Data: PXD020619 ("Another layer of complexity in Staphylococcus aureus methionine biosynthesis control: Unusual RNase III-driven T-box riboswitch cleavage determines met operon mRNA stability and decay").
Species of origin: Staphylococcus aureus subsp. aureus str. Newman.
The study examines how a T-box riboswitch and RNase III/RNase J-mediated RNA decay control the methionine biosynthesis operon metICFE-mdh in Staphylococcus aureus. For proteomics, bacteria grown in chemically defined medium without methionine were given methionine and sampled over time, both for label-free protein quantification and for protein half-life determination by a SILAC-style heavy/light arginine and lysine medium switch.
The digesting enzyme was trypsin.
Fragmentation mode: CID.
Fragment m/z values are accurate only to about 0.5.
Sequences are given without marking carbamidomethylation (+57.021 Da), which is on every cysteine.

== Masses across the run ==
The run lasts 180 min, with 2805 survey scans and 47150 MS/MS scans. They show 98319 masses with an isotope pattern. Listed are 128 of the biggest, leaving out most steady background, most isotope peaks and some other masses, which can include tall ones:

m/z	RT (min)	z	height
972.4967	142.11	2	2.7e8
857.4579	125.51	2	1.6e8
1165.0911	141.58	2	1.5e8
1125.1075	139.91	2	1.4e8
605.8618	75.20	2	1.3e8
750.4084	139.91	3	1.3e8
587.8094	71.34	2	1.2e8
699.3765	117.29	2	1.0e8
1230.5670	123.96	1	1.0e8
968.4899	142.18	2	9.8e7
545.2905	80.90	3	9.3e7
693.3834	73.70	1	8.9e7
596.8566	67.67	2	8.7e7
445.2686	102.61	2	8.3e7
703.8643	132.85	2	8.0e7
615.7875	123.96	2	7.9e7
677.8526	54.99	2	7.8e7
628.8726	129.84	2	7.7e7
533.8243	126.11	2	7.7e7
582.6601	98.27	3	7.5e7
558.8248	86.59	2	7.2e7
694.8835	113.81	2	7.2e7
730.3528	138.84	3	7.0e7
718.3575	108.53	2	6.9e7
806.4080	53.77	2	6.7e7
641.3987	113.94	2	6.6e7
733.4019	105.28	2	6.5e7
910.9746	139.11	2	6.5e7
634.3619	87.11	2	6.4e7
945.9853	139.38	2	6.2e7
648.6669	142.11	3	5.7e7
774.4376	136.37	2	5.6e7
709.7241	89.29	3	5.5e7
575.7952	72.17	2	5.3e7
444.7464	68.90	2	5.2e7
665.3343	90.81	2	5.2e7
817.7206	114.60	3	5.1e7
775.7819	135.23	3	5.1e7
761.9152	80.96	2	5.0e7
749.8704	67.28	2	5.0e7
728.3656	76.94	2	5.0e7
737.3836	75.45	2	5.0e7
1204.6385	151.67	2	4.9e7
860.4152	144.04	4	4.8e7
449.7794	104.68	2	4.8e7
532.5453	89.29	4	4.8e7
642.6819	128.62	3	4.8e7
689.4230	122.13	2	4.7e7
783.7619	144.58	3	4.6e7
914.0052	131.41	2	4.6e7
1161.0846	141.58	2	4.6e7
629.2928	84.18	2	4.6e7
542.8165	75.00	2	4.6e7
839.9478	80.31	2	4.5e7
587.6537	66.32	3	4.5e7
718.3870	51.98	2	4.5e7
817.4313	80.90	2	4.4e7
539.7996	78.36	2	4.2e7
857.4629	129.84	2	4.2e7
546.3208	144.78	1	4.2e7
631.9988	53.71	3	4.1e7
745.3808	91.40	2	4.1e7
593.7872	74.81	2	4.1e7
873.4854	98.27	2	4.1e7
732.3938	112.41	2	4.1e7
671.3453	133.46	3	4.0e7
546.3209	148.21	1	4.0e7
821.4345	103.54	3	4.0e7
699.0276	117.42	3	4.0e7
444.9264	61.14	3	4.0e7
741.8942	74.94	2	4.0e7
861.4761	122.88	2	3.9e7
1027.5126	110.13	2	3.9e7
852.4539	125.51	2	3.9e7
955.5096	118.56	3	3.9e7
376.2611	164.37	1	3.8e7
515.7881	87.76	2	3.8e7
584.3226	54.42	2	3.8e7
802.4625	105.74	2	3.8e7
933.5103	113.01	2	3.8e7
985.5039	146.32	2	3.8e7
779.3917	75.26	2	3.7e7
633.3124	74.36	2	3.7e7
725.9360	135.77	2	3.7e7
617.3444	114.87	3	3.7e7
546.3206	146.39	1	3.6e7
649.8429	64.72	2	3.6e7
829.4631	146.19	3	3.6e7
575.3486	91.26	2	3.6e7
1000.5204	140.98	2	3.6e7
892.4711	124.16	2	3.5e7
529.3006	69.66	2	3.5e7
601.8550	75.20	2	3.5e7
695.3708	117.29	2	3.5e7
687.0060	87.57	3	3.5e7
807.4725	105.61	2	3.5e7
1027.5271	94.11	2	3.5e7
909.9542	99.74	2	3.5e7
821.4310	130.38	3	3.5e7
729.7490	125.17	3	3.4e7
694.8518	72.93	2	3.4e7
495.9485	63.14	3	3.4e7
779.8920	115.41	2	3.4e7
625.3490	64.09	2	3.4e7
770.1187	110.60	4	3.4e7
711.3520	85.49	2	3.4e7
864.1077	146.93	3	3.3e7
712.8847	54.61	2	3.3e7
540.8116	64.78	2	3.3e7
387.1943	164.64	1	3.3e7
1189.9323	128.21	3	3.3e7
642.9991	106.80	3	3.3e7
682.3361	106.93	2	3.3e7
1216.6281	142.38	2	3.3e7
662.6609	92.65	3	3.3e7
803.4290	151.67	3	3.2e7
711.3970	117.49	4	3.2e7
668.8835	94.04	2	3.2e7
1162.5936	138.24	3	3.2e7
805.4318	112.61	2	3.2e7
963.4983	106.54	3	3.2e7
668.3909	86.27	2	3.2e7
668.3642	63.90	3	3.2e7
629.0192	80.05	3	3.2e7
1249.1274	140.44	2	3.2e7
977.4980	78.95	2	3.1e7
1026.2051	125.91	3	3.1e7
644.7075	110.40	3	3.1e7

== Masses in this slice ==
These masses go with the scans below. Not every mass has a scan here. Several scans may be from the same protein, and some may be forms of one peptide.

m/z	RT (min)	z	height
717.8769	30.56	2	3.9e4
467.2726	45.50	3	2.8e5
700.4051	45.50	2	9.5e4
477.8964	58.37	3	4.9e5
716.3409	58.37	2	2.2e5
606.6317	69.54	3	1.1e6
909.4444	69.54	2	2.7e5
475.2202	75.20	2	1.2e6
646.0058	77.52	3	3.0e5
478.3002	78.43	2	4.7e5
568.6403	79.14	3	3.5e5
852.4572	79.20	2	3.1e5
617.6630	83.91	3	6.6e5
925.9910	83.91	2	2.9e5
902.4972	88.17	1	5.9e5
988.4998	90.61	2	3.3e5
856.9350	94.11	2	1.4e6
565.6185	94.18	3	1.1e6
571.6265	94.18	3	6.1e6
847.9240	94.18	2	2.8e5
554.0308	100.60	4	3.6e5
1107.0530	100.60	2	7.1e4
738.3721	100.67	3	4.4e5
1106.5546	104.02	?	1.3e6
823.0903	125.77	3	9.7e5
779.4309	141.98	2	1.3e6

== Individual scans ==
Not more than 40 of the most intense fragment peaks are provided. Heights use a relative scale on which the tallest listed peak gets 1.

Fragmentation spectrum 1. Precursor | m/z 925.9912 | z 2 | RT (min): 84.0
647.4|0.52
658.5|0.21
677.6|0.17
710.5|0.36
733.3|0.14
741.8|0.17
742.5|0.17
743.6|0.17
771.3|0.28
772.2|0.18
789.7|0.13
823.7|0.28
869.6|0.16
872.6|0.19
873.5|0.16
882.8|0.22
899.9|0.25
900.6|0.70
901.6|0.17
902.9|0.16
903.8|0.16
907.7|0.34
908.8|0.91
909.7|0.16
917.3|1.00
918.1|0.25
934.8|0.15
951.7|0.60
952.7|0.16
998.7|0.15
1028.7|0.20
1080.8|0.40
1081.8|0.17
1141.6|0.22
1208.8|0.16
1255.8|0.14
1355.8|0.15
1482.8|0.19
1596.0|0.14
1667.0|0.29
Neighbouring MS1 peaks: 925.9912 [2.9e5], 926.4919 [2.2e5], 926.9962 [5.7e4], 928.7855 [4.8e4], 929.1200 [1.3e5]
Peaks accounted for: 710.5 -> y6+, 823.7 -> y7+ +L, 951.7 -> y8+ +Q, 1080.8 -> y9+ +E, 1208.8 -> y10+ +Q, 1355.8 -> y11+ +F, 882.8 -> y14++ +R(+10)QN, 900.6 -> b7+, 1028.7 -> b8+ +Q, 1141.6 -> b9+ +L, 1255.8 -> b10+ +N, 1482.8 -> b12+ +NL, 1596.0 -> b13+ +I, 1667.0 -> b14+ +A, 934.8 -> y8-NH3+, 872.6 -> a7+, 917.3 -> precursor-H2O++, 901.6 -> b7+ iso1, 952.7 -> y8+ iso1, 1081.8 -> y9+ iso1
Proposed peptide: SR(+10)QNFQEQLNNLIAR(+10) (99%)
Source protein: Signal recognition particle receptor FtsY (ftsY, A0A0H3KG31)

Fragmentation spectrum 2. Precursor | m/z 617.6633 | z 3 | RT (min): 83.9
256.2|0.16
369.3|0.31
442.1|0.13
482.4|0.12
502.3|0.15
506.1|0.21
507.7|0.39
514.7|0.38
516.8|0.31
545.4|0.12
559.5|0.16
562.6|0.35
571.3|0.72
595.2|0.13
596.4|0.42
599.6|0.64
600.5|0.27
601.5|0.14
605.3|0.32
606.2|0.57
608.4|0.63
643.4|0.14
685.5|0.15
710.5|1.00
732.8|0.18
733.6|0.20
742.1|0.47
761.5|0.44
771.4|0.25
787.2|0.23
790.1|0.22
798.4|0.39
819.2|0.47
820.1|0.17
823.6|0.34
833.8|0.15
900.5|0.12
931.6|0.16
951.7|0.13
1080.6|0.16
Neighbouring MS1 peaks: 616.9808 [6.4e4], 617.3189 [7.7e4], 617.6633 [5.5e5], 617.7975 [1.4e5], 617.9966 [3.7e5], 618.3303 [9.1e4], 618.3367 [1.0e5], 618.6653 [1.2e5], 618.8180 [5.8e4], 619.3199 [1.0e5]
Same neutral mass as scan 1, in a different charge state and at about the same time. The peaks in common include scan 1's b7+, y6+, y7+, y8+ and y9+.
Peaks accounted for: 256.2 -> y2+ +AR(+10), 369.3 -> y3+ +I, 482.4 -> y4+ +L, 596.4 -> y5+ +N, 710.5 -> y6+ +N, 823.6 -> y7+ +L, 951.7 -> y8+ +Q, 1080.6 -> y9+ +E, 605.3 -> y10++ +Q, 643.4 -> b5+, 771.4 -> b6+ +Q, 900.5 -> b7+ +E, 514.7 -> b8++ +Q, 571.3 -> b9++ +L, 685.5 -> b11++ +NN, 742.1 -> b12++ +L, 798.4 -> b13++ +I, 562.6 -> b9-H2O++, 732.8 -> b12-H2O++
Proposed peptide: SR(+10)QNFQEQLNNLIAR(+10) (99%)
Source protein: Signal recognition particle receptor FtsY (ftsY, A0A0H3KG31)

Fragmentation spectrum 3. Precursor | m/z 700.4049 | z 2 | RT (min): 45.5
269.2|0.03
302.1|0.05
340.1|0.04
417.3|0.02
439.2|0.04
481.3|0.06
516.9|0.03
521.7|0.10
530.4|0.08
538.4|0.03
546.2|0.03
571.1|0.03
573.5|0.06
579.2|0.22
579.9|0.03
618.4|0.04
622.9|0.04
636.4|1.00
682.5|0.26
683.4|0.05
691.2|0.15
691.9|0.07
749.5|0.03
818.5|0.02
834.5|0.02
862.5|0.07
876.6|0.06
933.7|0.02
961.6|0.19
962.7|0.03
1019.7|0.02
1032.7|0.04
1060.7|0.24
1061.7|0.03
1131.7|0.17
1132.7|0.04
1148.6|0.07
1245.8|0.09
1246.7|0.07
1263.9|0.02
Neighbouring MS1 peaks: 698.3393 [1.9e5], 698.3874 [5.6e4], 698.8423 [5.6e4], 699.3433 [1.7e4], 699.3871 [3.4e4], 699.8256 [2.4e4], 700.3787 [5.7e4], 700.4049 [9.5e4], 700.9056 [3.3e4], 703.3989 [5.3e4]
Peaks accounted for: 269.2 -> y2+ +NK(+8), 439.2 -> y4+ +VA, 538.4 -> y5+ +V, 876.6 -> y8+ +PQI, 579.2 -> y10++ +DR(+10), 749.5 -> b6+, 862.5 -> b7+ +I, 961.6 -> b8+ +V, 1060.7 -> b9+ +V, 1131.7 -> b10+ +A, 1245.8 -> b11+ +N, 834.5 -> a7+, 933.7 -> a8+, 1032.7 -> a9+, 521.7 -> y9++ or b9-H2O++, 691.2 -> precursor-H2O++, 962.7 -> b8+ iso1, 1061.7 -> b9+ iso1, 1132.7 -> b10+ iso1, 1246.7 -> b11+ iso1
Proposed peptide: LEDR(+10)PQIVVANK(+8) (99%)
Source protein: GTPase Obg (obg, A6QHI6)

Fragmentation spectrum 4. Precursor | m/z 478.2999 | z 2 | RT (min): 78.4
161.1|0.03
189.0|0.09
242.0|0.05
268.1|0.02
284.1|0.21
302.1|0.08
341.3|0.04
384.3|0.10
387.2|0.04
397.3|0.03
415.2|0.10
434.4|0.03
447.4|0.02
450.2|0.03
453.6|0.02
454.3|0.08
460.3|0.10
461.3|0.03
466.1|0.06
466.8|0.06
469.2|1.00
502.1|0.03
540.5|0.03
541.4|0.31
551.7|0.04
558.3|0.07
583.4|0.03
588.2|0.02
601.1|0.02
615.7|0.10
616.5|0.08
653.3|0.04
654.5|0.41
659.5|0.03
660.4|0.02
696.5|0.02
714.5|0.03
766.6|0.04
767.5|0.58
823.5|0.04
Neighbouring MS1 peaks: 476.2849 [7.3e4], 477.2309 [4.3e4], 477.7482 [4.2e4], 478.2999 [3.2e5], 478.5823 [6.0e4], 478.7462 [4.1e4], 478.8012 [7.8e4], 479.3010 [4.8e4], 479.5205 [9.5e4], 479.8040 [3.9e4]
Peaks accounted for: 341.3 -> y3+ +VSK(+8), 454.3 -> y4+ +I, 541.4 -> y5+ +S, 654.5 -> y6+ +L, 767.5 -> y7+ +L, 384.3 -> y7++, 189.0 -> b2+ +ST, 302.1 -> b3+ +L, 415.2 -> b4+ +L, 714.5 -> b7+ +SIV, 284.1 -> b3-H2O+, 397.3 -> b4-H2O+, 696.5 -> b7-H2O+, 161.1 -> a2+, 387.2 -> a4+, 469.2 -> precursor-H2O++
Proposed peptide: STLLSIVSK(+8) (99%)
Source protein: GTPase Obg (obg, A6QHI6)

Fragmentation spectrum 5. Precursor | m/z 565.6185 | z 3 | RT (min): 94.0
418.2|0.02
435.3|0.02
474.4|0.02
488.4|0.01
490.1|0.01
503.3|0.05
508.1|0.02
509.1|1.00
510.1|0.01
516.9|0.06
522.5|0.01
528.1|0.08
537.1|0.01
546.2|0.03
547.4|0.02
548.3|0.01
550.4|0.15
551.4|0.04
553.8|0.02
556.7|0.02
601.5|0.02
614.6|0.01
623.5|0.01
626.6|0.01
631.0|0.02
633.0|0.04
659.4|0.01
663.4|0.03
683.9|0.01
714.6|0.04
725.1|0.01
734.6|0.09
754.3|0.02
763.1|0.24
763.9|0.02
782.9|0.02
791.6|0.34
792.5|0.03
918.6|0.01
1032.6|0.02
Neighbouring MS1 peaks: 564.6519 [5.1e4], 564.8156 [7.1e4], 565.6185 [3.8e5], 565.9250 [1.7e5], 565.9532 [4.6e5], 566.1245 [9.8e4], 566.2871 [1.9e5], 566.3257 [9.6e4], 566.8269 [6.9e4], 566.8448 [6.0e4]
Peaks accounted for: 435.3 -> y3+ +FLR, 550.4 -> y4+ +D, 663.4 -> y5+ +I, 633.0 -> y10++, 714.6 -> y11++ +Y, 763.1 -> y12++ +P, 509.1 -> y12+++, 791.6 -> y13++ +G, 546.2 -> b5+, 1032.6 -> b9+, 516.9 -> b9++, 631.0 -> b11++ +ID, 551.4 -> y4+ iso1
Proposed peptide: IGPYDKDENIDFLR (99%)
Source protein: Serine-protein kinase RsbW (rsbW, A6QIR1)

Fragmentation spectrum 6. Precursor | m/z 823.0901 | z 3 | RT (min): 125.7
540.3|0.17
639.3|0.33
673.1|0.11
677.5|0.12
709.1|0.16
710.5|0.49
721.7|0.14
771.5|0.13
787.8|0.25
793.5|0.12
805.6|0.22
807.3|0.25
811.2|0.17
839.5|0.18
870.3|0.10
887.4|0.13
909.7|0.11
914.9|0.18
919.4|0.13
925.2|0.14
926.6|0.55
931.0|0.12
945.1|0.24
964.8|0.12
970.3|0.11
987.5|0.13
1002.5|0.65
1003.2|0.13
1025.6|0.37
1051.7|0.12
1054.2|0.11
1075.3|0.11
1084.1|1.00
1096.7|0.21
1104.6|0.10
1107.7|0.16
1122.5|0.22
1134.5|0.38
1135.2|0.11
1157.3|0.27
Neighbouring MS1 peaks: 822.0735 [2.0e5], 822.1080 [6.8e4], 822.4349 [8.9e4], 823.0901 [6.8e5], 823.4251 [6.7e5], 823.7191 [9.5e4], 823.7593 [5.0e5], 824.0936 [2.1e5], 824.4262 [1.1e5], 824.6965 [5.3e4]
Peaks accounted for: 540.3 -> y5+, 639.3 -> y6+ +V, 710.5 -> y7+ +A, 839.5 -> y8+ +E, 926.6 -> y9+ +S, 1025.6 -> y10+ +V, 1096.7 -> y11+ +A, 709.1 -> y14++ +AK(+8)I, 887.4 -> y17++ +IED, 945.1 -> y18++ +D, 1002.5 -> y19++ +D, 1084.1 -> y20++ +Y, 1134.5 -> y21++ +T, 807.3 -> b8+, 1122.5 -> b11+ +EDA, 771.5 -> b15++, 964.8 -> b19++, 1107.7 -> b22++ +TNA, 1157.3 -> b23++ +V, 677.5 -> b13-H2O++
Proposed peptide: AGATYDDIEDAK(+8)IAVSEAVTNAVK(+8) (99%)
Source protein: Serine-protein kinase RsbW (rsbW, A6QIR1)

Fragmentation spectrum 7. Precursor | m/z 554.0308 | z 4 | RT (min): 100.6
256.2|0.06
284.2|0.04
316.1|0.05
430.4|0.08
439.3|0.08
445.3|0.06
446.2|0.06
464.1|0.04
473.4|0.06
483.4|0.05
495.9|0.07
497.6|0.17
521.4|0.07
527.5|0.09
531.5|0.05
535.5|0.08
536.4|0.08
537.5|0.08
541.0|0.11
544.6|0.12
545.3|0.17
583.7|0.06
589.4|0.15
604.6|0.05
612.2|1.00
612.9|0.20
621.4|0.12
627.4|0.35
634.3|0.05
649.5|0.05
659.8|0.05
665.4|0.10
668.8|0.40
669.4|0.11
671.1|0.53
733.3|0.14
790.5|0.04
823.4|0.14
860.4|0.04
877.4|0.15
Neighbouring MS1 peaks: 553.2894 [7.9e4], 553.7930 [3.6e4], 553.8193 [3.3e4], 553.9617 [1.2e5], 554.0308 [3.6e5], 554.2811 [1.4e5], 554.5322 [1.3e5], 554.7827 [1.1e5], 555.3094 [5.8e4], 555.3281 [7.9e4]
Peaks accounted for: 445.3 -> y4+, 497.6 -> y9++, 612.2 -> y11++ +TQ, 668.8 -> y12++ +I, 733.3 -> y13++ +E, 790.5 -> y14++ +N, 527.5 -> y14+++, 589.4 -> y15+++ +W, 627.4 -> y16+++ +N, 671.1 -> y17+++ +M, 634.3 -> b5+, 877.4 -> b7+ +NE, 439.3 -> b7++, 316.1 -> b3-H2O+, 537.5 -> b9-H2O++
Proposed peptide: DSMNWNEITQGIEHIPGK(+8)K(+8) (99%)
Source protein: Putative lipid kinase NWMN_0695 (NWMN_0695, A6QF35) (or a close relative)

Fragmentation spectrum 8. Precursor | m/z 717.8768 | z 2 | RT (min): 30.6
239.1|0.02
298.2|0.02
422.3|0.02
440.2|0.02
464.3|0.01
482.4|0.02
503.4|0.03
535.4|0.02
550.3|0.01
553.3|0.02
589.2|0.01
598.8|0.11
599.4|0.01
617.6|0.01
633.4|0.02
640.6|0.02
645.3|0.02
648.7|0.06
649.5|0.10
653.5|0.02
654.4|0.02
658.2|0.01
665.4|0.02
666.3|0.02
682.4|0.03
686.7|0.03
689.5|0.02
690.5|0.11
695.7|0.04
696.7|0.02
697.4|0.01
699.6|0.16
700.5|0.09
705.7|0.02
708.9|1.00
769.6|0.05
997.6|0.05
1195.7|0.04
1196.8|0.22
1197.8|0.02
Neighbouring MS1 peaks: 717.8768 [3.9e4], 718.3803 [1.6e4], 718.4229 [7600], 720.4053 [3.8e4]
Peaks accounted for: 633.4 -> y5+, 769.6 -> y6+ +K(+8), 1196.8 -> y10+, 598.8 -> y10++, 239.1 -> b2+ +HT, 649.5 -> y11++ or b6-NH3+, 708.9 -> precursor-H2O++, 1197.8 -> y10+ iso1
Proposed peptide: HTPSQDK(+8)FTISR(+10) (60%); another sequence or form (40%)
Source protein: GTPase Obg (obg, A6QHI6), if the peptide is right

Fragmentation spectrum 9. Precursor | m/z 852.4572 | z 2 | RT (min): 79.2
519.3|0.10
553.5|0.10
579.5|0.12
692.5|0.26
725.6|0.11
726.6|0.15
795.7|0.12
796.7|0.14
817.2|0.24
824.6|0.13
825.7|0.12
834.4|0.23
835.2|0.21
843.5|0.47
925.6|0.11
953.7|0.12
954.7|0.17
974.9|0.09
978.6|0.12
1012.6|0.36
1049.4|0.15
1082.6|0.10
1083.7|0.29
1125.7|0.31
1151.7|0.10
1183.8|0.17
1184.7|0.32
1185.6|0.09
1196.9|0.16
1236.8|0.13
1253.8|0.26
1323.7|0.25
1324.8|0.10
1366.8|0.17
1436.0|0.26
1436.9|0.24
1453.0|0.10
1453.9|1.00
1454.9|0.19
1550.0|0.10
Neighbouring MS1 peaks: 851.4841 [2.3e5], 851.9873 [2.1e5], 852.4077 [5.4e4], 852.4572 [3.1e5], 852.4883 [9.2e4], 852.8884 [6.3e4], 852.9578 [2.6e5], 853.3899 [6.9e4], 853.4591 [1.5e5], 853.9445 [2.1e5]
Peaks accounted for: 553.5 -> y5+, 925.6 -> y8+ +ENE, 1012.6 -> y9+ +S, 1125.7 -> y10+ +L, 1253.8 -> y11+ +Q, 1366.8 -> y12+ +I, 1453.9 -> y13+ +S, 579.5 -> b5+, 692.5 -> b6+ +L, 1151.7 -> b10+, 1323.7 -> b12+ +GD, 1550.0 -> b14+ +II, 1236.8 -> y11-NH3+, 1436.0 -> y13-H2O+, 843.5 -> precursor-H2O++, 1324.8 -> b12+ iso1, 1454.9 -> y13+ iso1
Proposed peptide: HLSIQLSENEGDIIK(+8) (99%)
Source protein: Putative lipid kinase NWMN_0695 (NWMN_0695, A6QF35) (or a close relative)

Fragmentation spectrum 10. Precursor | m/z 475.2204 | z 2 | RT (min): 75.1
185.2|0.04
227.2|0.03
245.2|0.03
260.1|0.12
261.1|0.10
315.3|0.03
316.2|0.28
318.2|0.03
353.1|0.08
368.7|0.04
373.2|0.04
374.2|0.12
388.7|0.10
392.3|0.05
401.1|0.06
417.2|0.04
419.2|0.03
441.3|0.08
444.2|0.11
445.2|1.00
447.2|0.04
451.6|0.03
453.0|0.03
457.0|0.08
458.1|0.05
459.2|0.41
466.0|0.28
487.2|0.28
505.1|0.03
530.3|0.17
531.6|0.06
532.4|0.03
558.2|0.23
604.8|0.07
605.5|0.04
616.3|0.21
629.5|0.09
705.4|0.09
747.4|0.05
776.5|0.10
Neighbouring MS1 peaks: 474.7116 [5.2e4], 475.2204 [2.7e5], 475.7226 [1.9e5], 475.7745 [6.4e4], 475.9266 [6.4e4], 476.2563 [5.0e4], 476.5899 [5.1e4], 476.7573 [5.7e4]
Peaks accounted for: 185.2 -> y1+ +R(+10), 316.2 -> y2+ +M, 445.2 -> y3+ +E, 558.2 -> y4+ +I, 705.4 -> y5+ +F, 353.1 -> y5++, 245.2 -> b2+ +ED, 392.3 -> b3+ +F, 505.1 -> b4+ +I, 227.2 -> b2-H2O+, 374.2 -> b3-H2O+, 487.2 -> b4-H2O+, 616.3 -> b5-H2O+, 747.4 -> b6-H2O+, 466.0 -> precursor-H2O++
Proposed peptide: EDFIEMR(+10) (99%)
Source protein: Serine-protein kinase RsbW (rsbW, A6QIR1)

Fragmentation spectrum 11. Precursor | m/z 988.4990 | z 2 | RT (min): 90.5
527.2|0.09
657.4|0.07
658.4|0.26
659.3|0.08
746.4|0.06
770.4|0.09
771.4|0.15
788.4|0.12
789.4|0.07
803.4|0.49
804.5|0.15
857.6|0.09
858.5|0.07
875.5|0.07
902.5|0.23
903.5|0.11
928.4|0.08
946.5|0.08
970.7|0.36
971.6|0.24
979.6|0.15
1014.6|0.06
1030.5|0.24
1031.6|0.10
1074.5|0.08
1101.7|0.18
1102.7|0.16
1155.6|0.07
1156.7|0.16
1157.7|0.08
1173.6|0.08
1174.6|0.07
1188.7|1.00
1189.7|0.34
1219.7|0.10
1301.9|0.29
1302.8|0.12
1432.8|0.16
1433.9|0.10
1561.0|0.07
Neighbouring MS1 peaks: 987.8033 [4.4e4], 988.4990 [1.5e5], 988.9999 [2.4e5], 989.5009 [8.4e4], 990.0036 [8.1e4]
Peaks accounted for: 746.4 -> y6+, 803.4 -> y7+ +G, 902.5 -> y8+ +V, 1030.5 -> y9+ +Q, 1101.7 -> y10+ +A, 1188.7 -> y11+ +S, 1301.9 -> y12+ +I, 1432.8 -> y13+ +M, 1561.0 -> y14+ +Q, 788.4 -> b7+, 875.5 -> b8+ +S, 946.5 -> b9+ +A, 1074.5 -> b10+ +Q, 1173.6 -> b11+ +V, 527.2 -> b5-NH3+, 657.4 -> b6-H2O+, 658.4 -> b6-NH3+, 770.4 -> b7-H2O+, 771.4 -> b7-NH3+, 928.4 -> b9-H2O+, 1155.6 -> b11-H2O+, 979.6 -> precursor-H2O++, 659.3 -> b6-NH3+ iso1, 789.4 -> b7+ iso1, 804.5 -> y7+ iso1, 903.5 -> y8+ iso1, 1031.6 -> y9+ iso1, 1174.6 -> b11+ iso1, 1189.7 -> y11+ iso1, 1302.8 -> y12+ iso1, 1433.9 -> y13+ iso1
Proposed peptide: QASEQMISAQVGTYDVIK(+8) (99%)
Source protein: Putative lipid kinase NWMN_0695 (NWMN_0695, A6QF35) (or a close relative)

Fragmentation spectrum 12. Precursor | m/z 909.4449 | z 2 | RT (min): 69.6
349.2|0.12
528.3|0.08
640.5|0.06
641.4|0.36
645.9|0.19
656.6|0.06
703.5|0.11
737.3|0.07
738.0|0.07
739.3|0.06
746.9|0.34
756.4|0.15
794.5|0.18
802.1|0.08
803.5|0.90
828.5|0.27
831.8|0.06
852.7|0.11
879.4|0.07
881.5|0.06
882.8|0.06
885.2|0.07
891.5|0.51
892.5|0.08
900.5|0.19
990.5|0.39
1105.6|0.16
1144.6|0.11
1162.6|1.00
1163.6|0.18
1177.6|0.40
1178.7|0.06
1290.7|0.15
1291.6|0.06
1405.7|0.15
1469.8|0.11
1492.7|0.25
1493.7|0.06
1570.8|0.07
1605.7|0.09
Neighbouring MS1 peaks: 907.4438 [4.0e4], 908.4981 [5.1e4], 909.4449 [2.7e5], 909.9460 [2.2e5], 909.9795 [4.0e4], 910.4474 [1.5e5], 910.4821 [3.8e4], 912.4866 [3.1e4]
Peaks accounted for: 349.2 -> y3+ +TTK, 641.4 -> y5+ +YE, 756.4 -> y6+ +D, 990.5 -> y8+ +SF, 1105.6 -> y9+ +D, 1162.6 -> y10+ +G, 1290.7 -> y11+ +K, 645.9 -> y11++, 1405.7 -> y12+ +D, 703.5 -> y12++, 1492.7 -> y13+ +S, 746.9 -> y13++, 1605.7 -> y14+ +I, 803.5 -> y14++, 528.3 -> b5+, 656.6 -> b6+ +K, 828.5 -> b8+ +GD, 1177.6 -> b11+ +SFD, 1469.8 -> b13+ +YE, 1570.8 -> b14+ +T, 739.3 -> y6-NH3+, 1144.6 -> y10-H2O+, 738.0 -> y13-H2O++, 794.5 -> y14-H2O++, 900.5 -> precursor-H2O++, 1163.6 -> y10+ iso1, 1178.7 -> b11+ iso1, 1291.6 -> y11+ iso1, 1493.7 -> y13+ iso1
Proposed peptide: IVISDKGDSFDYETTK (99%)
Source protein: Serine-protein kinase RsbW (rsbW, A6QIR1)

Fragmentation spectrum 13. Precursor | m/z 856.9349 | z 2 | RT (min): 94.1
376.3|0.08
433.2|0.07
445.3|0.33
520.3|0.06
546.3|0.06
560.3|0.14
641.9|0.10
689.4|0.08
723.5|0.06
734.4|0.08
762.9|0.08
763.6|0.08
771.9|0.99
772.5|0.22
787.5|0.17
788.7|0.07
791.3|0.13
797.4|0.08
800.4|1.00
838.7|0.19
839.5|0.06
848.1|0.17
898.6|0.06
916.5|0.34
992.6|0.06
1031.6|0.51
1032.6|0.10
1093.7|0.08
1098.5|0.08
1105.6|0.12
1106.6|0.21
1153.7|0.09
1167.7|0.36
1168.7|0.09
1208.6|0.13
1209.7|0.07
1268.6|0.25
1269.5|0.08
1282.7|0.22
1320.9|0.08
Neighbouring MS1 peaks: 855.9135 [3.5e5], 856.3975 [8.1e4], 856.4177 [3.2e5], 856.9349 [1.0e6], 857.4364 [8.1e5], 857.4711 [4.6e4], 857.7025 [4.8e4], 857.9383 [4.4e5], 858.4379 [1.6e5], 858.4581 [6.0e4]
Relative to scan 5, the neutral mass is about 18.02 Da heavier. The peaks in common include scan 5's b5+. Shifted by that mass, divided by the ion's charge: scan 5's y10++ to 641.9, y11++ to 723.5, y12++ to 771.9, y13++ to 800.4.
Peaks accounted for: 445.3 -> y3+ +FLR(+10), 560.3 -> y4+ +D, 787.5 -> y6+ +NI, 916.5 -> y7+ +E, 1031.6 -> y8+ +D, 1167.7 -> y9+ +K(+8), 1282.7 -> y10+ +D, 641.9 -> y10++, 723.5 -> y11++ +Y, 771.9 -> y12++ +P, 800.4 -> y13++ +G, 546.3 -> b5+, 797.4 -> b7+ +K(+8)D, 1153.7 -> b10+ +ENI, 1268.6 -> b11+ +D, 898.6 -> y7-H2O+, 848.1 -> precursor-H2O++, 788.7 -> y6+ iso1, 1032.6 -> y8+ iso1, 1168.7 -> y9+ iso1, 1269.5 -> b11+ iso1
Proposed peptide: IGPYDK(+8)DENIDFLR(+10) (99%)
Source protein: Serine-protein kinase RsbW (rsbW, A6QIR1)

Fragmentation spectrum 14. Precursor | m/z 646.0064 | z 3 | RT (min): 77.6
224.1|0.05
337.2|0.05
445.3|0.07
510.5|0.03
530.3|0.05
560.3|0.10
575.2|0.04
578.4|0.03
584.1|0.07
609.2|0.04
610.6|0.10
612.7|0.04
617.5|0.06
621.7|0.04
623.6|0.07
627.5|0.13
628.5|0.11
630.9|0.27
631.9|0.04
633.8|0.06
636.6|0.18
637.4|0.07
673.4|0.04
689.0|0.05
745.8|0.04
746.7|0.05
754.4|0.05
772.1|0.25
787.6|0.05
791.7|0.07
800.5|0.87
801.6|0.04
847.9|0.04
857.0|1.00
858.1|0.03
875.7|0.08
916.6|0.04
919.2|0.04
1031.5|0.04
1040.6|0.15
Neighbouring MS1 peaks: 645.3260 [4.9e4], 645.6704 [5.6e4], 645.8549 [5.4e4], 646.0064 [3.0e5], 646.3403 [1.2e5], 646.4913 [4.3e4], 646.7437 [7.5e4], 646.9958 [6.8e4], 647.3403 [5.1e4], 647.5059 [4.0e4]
Against scan 13, this peptide measures about 223.14 Da heavier. The peaks in common include scan 13's y3+, y4+, y6+, y7+, y8+, y12++ and y13++.
Peaks accounted for: 445.3 -> y3+ +FLR(+10), 560.3 -> y4+ +D, 673.4 -> y5+ +I, 787.6 -> y6+ +N, 916.6 -> y7+ +E, 1031.5 -> y8+ +D, 772.1 -> y12++, 800.5 -> y13++ +G, 857.0 -> y14++ +I, 224.1 -> b2+ +SK(+8), 337.2 -> b3+ +I, 689.0 -> b12++
Proposed peptide: SK(+8)IGPYDK(+8)DENIDFLR(+10) (99%)
Source protein: Serine-protein kinase RsbW (rsbW, A6QIR1)

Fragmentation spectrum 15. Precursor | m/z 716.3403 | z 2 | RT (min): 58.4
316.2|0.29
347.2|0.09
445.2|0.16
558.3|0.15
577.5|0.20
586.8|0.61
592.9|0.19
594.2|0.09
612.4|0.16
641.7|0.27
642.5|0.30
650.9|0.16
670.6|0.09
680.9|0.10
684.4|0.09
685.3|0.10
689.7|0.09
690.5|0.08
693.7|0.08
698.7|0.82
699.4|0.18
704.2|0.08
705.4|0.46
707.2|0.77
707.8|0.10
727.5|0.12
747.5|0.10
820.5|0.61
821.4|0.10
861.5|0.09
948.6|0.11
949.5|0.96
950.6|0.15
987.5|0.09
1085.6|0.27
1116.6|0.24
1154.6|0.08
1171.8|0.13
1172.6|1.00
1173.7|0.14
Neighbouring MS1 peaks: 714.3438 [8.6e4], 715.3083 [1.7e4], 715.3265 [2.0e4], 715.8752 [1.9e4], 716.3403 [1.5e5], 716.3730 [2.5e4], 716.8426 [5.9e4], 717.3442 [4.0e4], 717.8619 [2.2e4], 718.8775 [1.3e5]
Relative to scan 10, this peptide measures about 482.24 Da heavier. Shared peaks include scan 10's y2+, y3+, y4+ and y5+. Shifted by that mass: that scan's b2+ to 727.5 (b6+ here), b4+ to 987.5 (b8+ here).
Peaks accounted for: 316.2 -> y2+ +MR(+10), 445.2 -> y3+ +E, 558.3 -> y4+ +I, 705.4 -> y5+ +F, 820.5 -> y6+ +D, 949.5 -> y7+ +E, 1085.6 -> y8+ +K(+8), 1172.6 -> y9+ +S, 586.8 -> y9++, 650.9 -> y10++ +Q, 347.2 -> b3+ +MQS, 612.4 -> b5+ +K(+8)E, 727.5 -> b6+ +D, 987.5 -> b8+ +FI, 1116.6 -> b9+ +E, 1154.6 -> y9-H2O+, 699.4 -> a6+, 707.2 -> precursor-H2O++, 821.4 -> y6+ iso1, 950.6 -> y7+ iso1, 1173.7 -> y9+ iso1
Proposed peptide: MQSK(+8)EDFIEMR(+10) (99%)
Source protein: Serine-protein kinase RsbW (rsbW, A6QIR1)

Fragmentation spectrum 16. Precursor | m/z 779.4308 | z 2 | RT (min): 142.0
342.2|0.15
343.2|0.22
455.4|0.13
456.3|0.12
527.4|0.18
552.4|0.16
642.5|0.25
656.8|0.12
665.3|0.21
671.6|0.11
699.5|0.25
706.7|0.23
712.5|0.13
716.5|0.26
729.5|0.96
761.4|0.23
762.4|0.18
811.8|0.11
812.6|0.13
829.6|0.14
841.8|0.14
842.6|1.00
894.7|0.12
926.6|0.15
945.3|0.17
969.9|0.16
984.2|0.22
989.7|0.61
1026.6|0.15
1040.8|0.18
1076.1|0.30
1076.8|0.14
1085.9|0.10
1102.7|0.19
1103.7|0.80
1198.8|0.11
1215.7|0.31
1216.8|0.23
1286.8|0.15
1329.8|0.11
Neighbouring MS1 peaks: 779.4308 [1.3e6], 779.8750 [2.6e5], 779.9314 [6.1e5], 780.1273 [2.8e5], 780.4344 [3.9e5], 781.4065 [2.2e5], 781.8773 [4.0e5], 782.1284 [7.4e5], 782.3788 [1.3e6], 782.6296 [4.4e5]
Peaks accounted for: 343.2 -> y3+ +ASR(+10), 527.4 -> y5+ +AI, 642.5 -> y6+ +D, 729.5 -> y7+ +S, 842.6 -> y8+ +I, 989.7 -> y9+ +F, 1103.7 -> y10+ +N, 1216.8 -> y11+ +L, 1329.8 -> y12+ +L, 342.2 -> b3+ +VEL, 455.4 -> b4+ +L, 716.5 -> b6+ +NF, 829.6 -> b7+ +I, 1102.7 -> b10+ +SDA, 1215.7 -> b11+ +I, 1286.8 -> b12+ +A, 712.5 -> y7-NH3+, 552.4 -> b5-NH3+, 699.5 -> b6-NH3+, 812.6 -> b7-NH3+, 1198.8 -> y11-H2O+ or b11-NH3+
Proposed peptide: VELLNFISDAIASR(+10) (99%)
Source protein: HTH-type transcriptional regulator rot (rot, Q99TA4)

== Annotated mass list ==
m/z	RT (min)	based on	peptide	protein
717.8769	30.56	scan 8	HTPSQDK(+8)FTISR(+10) (uncertain)	obg, if the peptide is right
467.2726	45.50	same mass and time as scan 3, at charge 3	LEDR(+10)PQIVVANK(+8)	obg
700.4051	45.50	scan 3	LEDR(+10)PQIVVANK(+8)	obg
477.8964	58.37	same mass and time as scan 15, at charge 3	MQSK(+8)EDFIEMR(+10)	rsbW
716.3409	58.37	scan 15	MQSK(+8)EDFIEMR(+10)	rsbW
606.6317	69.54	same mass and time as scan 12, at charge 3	IVISDKGDSFDYETTK	rsbW
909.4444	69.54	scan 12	IVISDKGDSFDYETTK	rsbW
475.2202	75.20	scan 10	EDFIEMR(+10)	rsbW
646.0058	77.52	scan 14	SK(+8)IGPYDK(+8)DENIDFLR(+10)	rsbW
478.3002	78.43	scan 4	STLLSIVSK(+8)	obg
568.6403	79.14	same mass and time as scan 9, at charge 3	HLSIQLSENEGDIIK(+8)	NWMN_0695 (or a close relative)
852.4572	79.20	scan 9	HLSIQLSENEGDIIK(+8)	NWMN_0695 (or a close relative)
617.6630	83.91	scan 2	SR(+10)QNFQEQLNNLIAR(+10)	ftsY
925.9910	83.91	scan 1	SR(+10)QNFQEQLNNLIAR(+10)	ftsY
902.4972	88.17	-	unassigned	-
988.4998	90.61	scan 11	QASEQMISAQVGTYDVIK(+8)	NWMN_0695 (or a close relative)
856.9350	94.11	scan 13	IGPYDK(+8)DENIDFLR(+10)	rsbW
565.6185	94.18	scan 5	IGPYDKDENIDFLR	rsbW
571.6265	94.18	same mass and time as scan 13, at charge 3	IGPYDK(+8)DENIDFLR(+10)	rsbW
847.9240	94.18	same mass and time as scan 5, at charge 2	IGPYDKDENIDFLR	rsbW
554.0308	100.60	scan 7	DSMNWNEITQGIEHIPGK(+8)K(+8)	NWMN_0695 (or a close relative)
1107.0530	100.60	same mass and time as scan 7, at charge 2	DSMNWNEITQGIEHIPGK(+8)K(+8)	NWMN_0695 (or a close relative)
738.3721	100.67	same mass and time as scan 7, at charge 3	DSMNWNEITQGIEHIPGK(+8)K(+8)	NWMN_0695 (or a close relative)
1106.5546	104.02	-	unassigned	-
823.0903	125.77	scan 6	AGATYDDIEDAK(+8)IAVSEAVTNAVK(+8)	rsbW
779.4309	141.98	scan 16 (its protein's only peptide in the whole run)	VELLNFISDAIASR(+10)	rot (rests on one peptide)

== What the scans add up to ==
- Scans 3 and 4: 2 peptides of GTPase Obg (obg, A6QHI6). These scans cover residues 172-180 and 272-283 of its 430 residues. Scan 8 may belong here too.
- Scans 5, 6, 10, 12, 13, 14 and 15: 6 peptides of Serine-protein kinase RsbW (rsbW, A6QIR1). These scans cover residues 1-11, 33-56 and 81-112 of its 159 residues.
- Scans 7, 9 and 11: 3 peptides of Putative lipid kinase NWMN_0695 (NWMN_0695, A6QF35). These scans cover residues 38-52, 117-134 and 247-265 of its 305 residues. Each could also come from a close relative.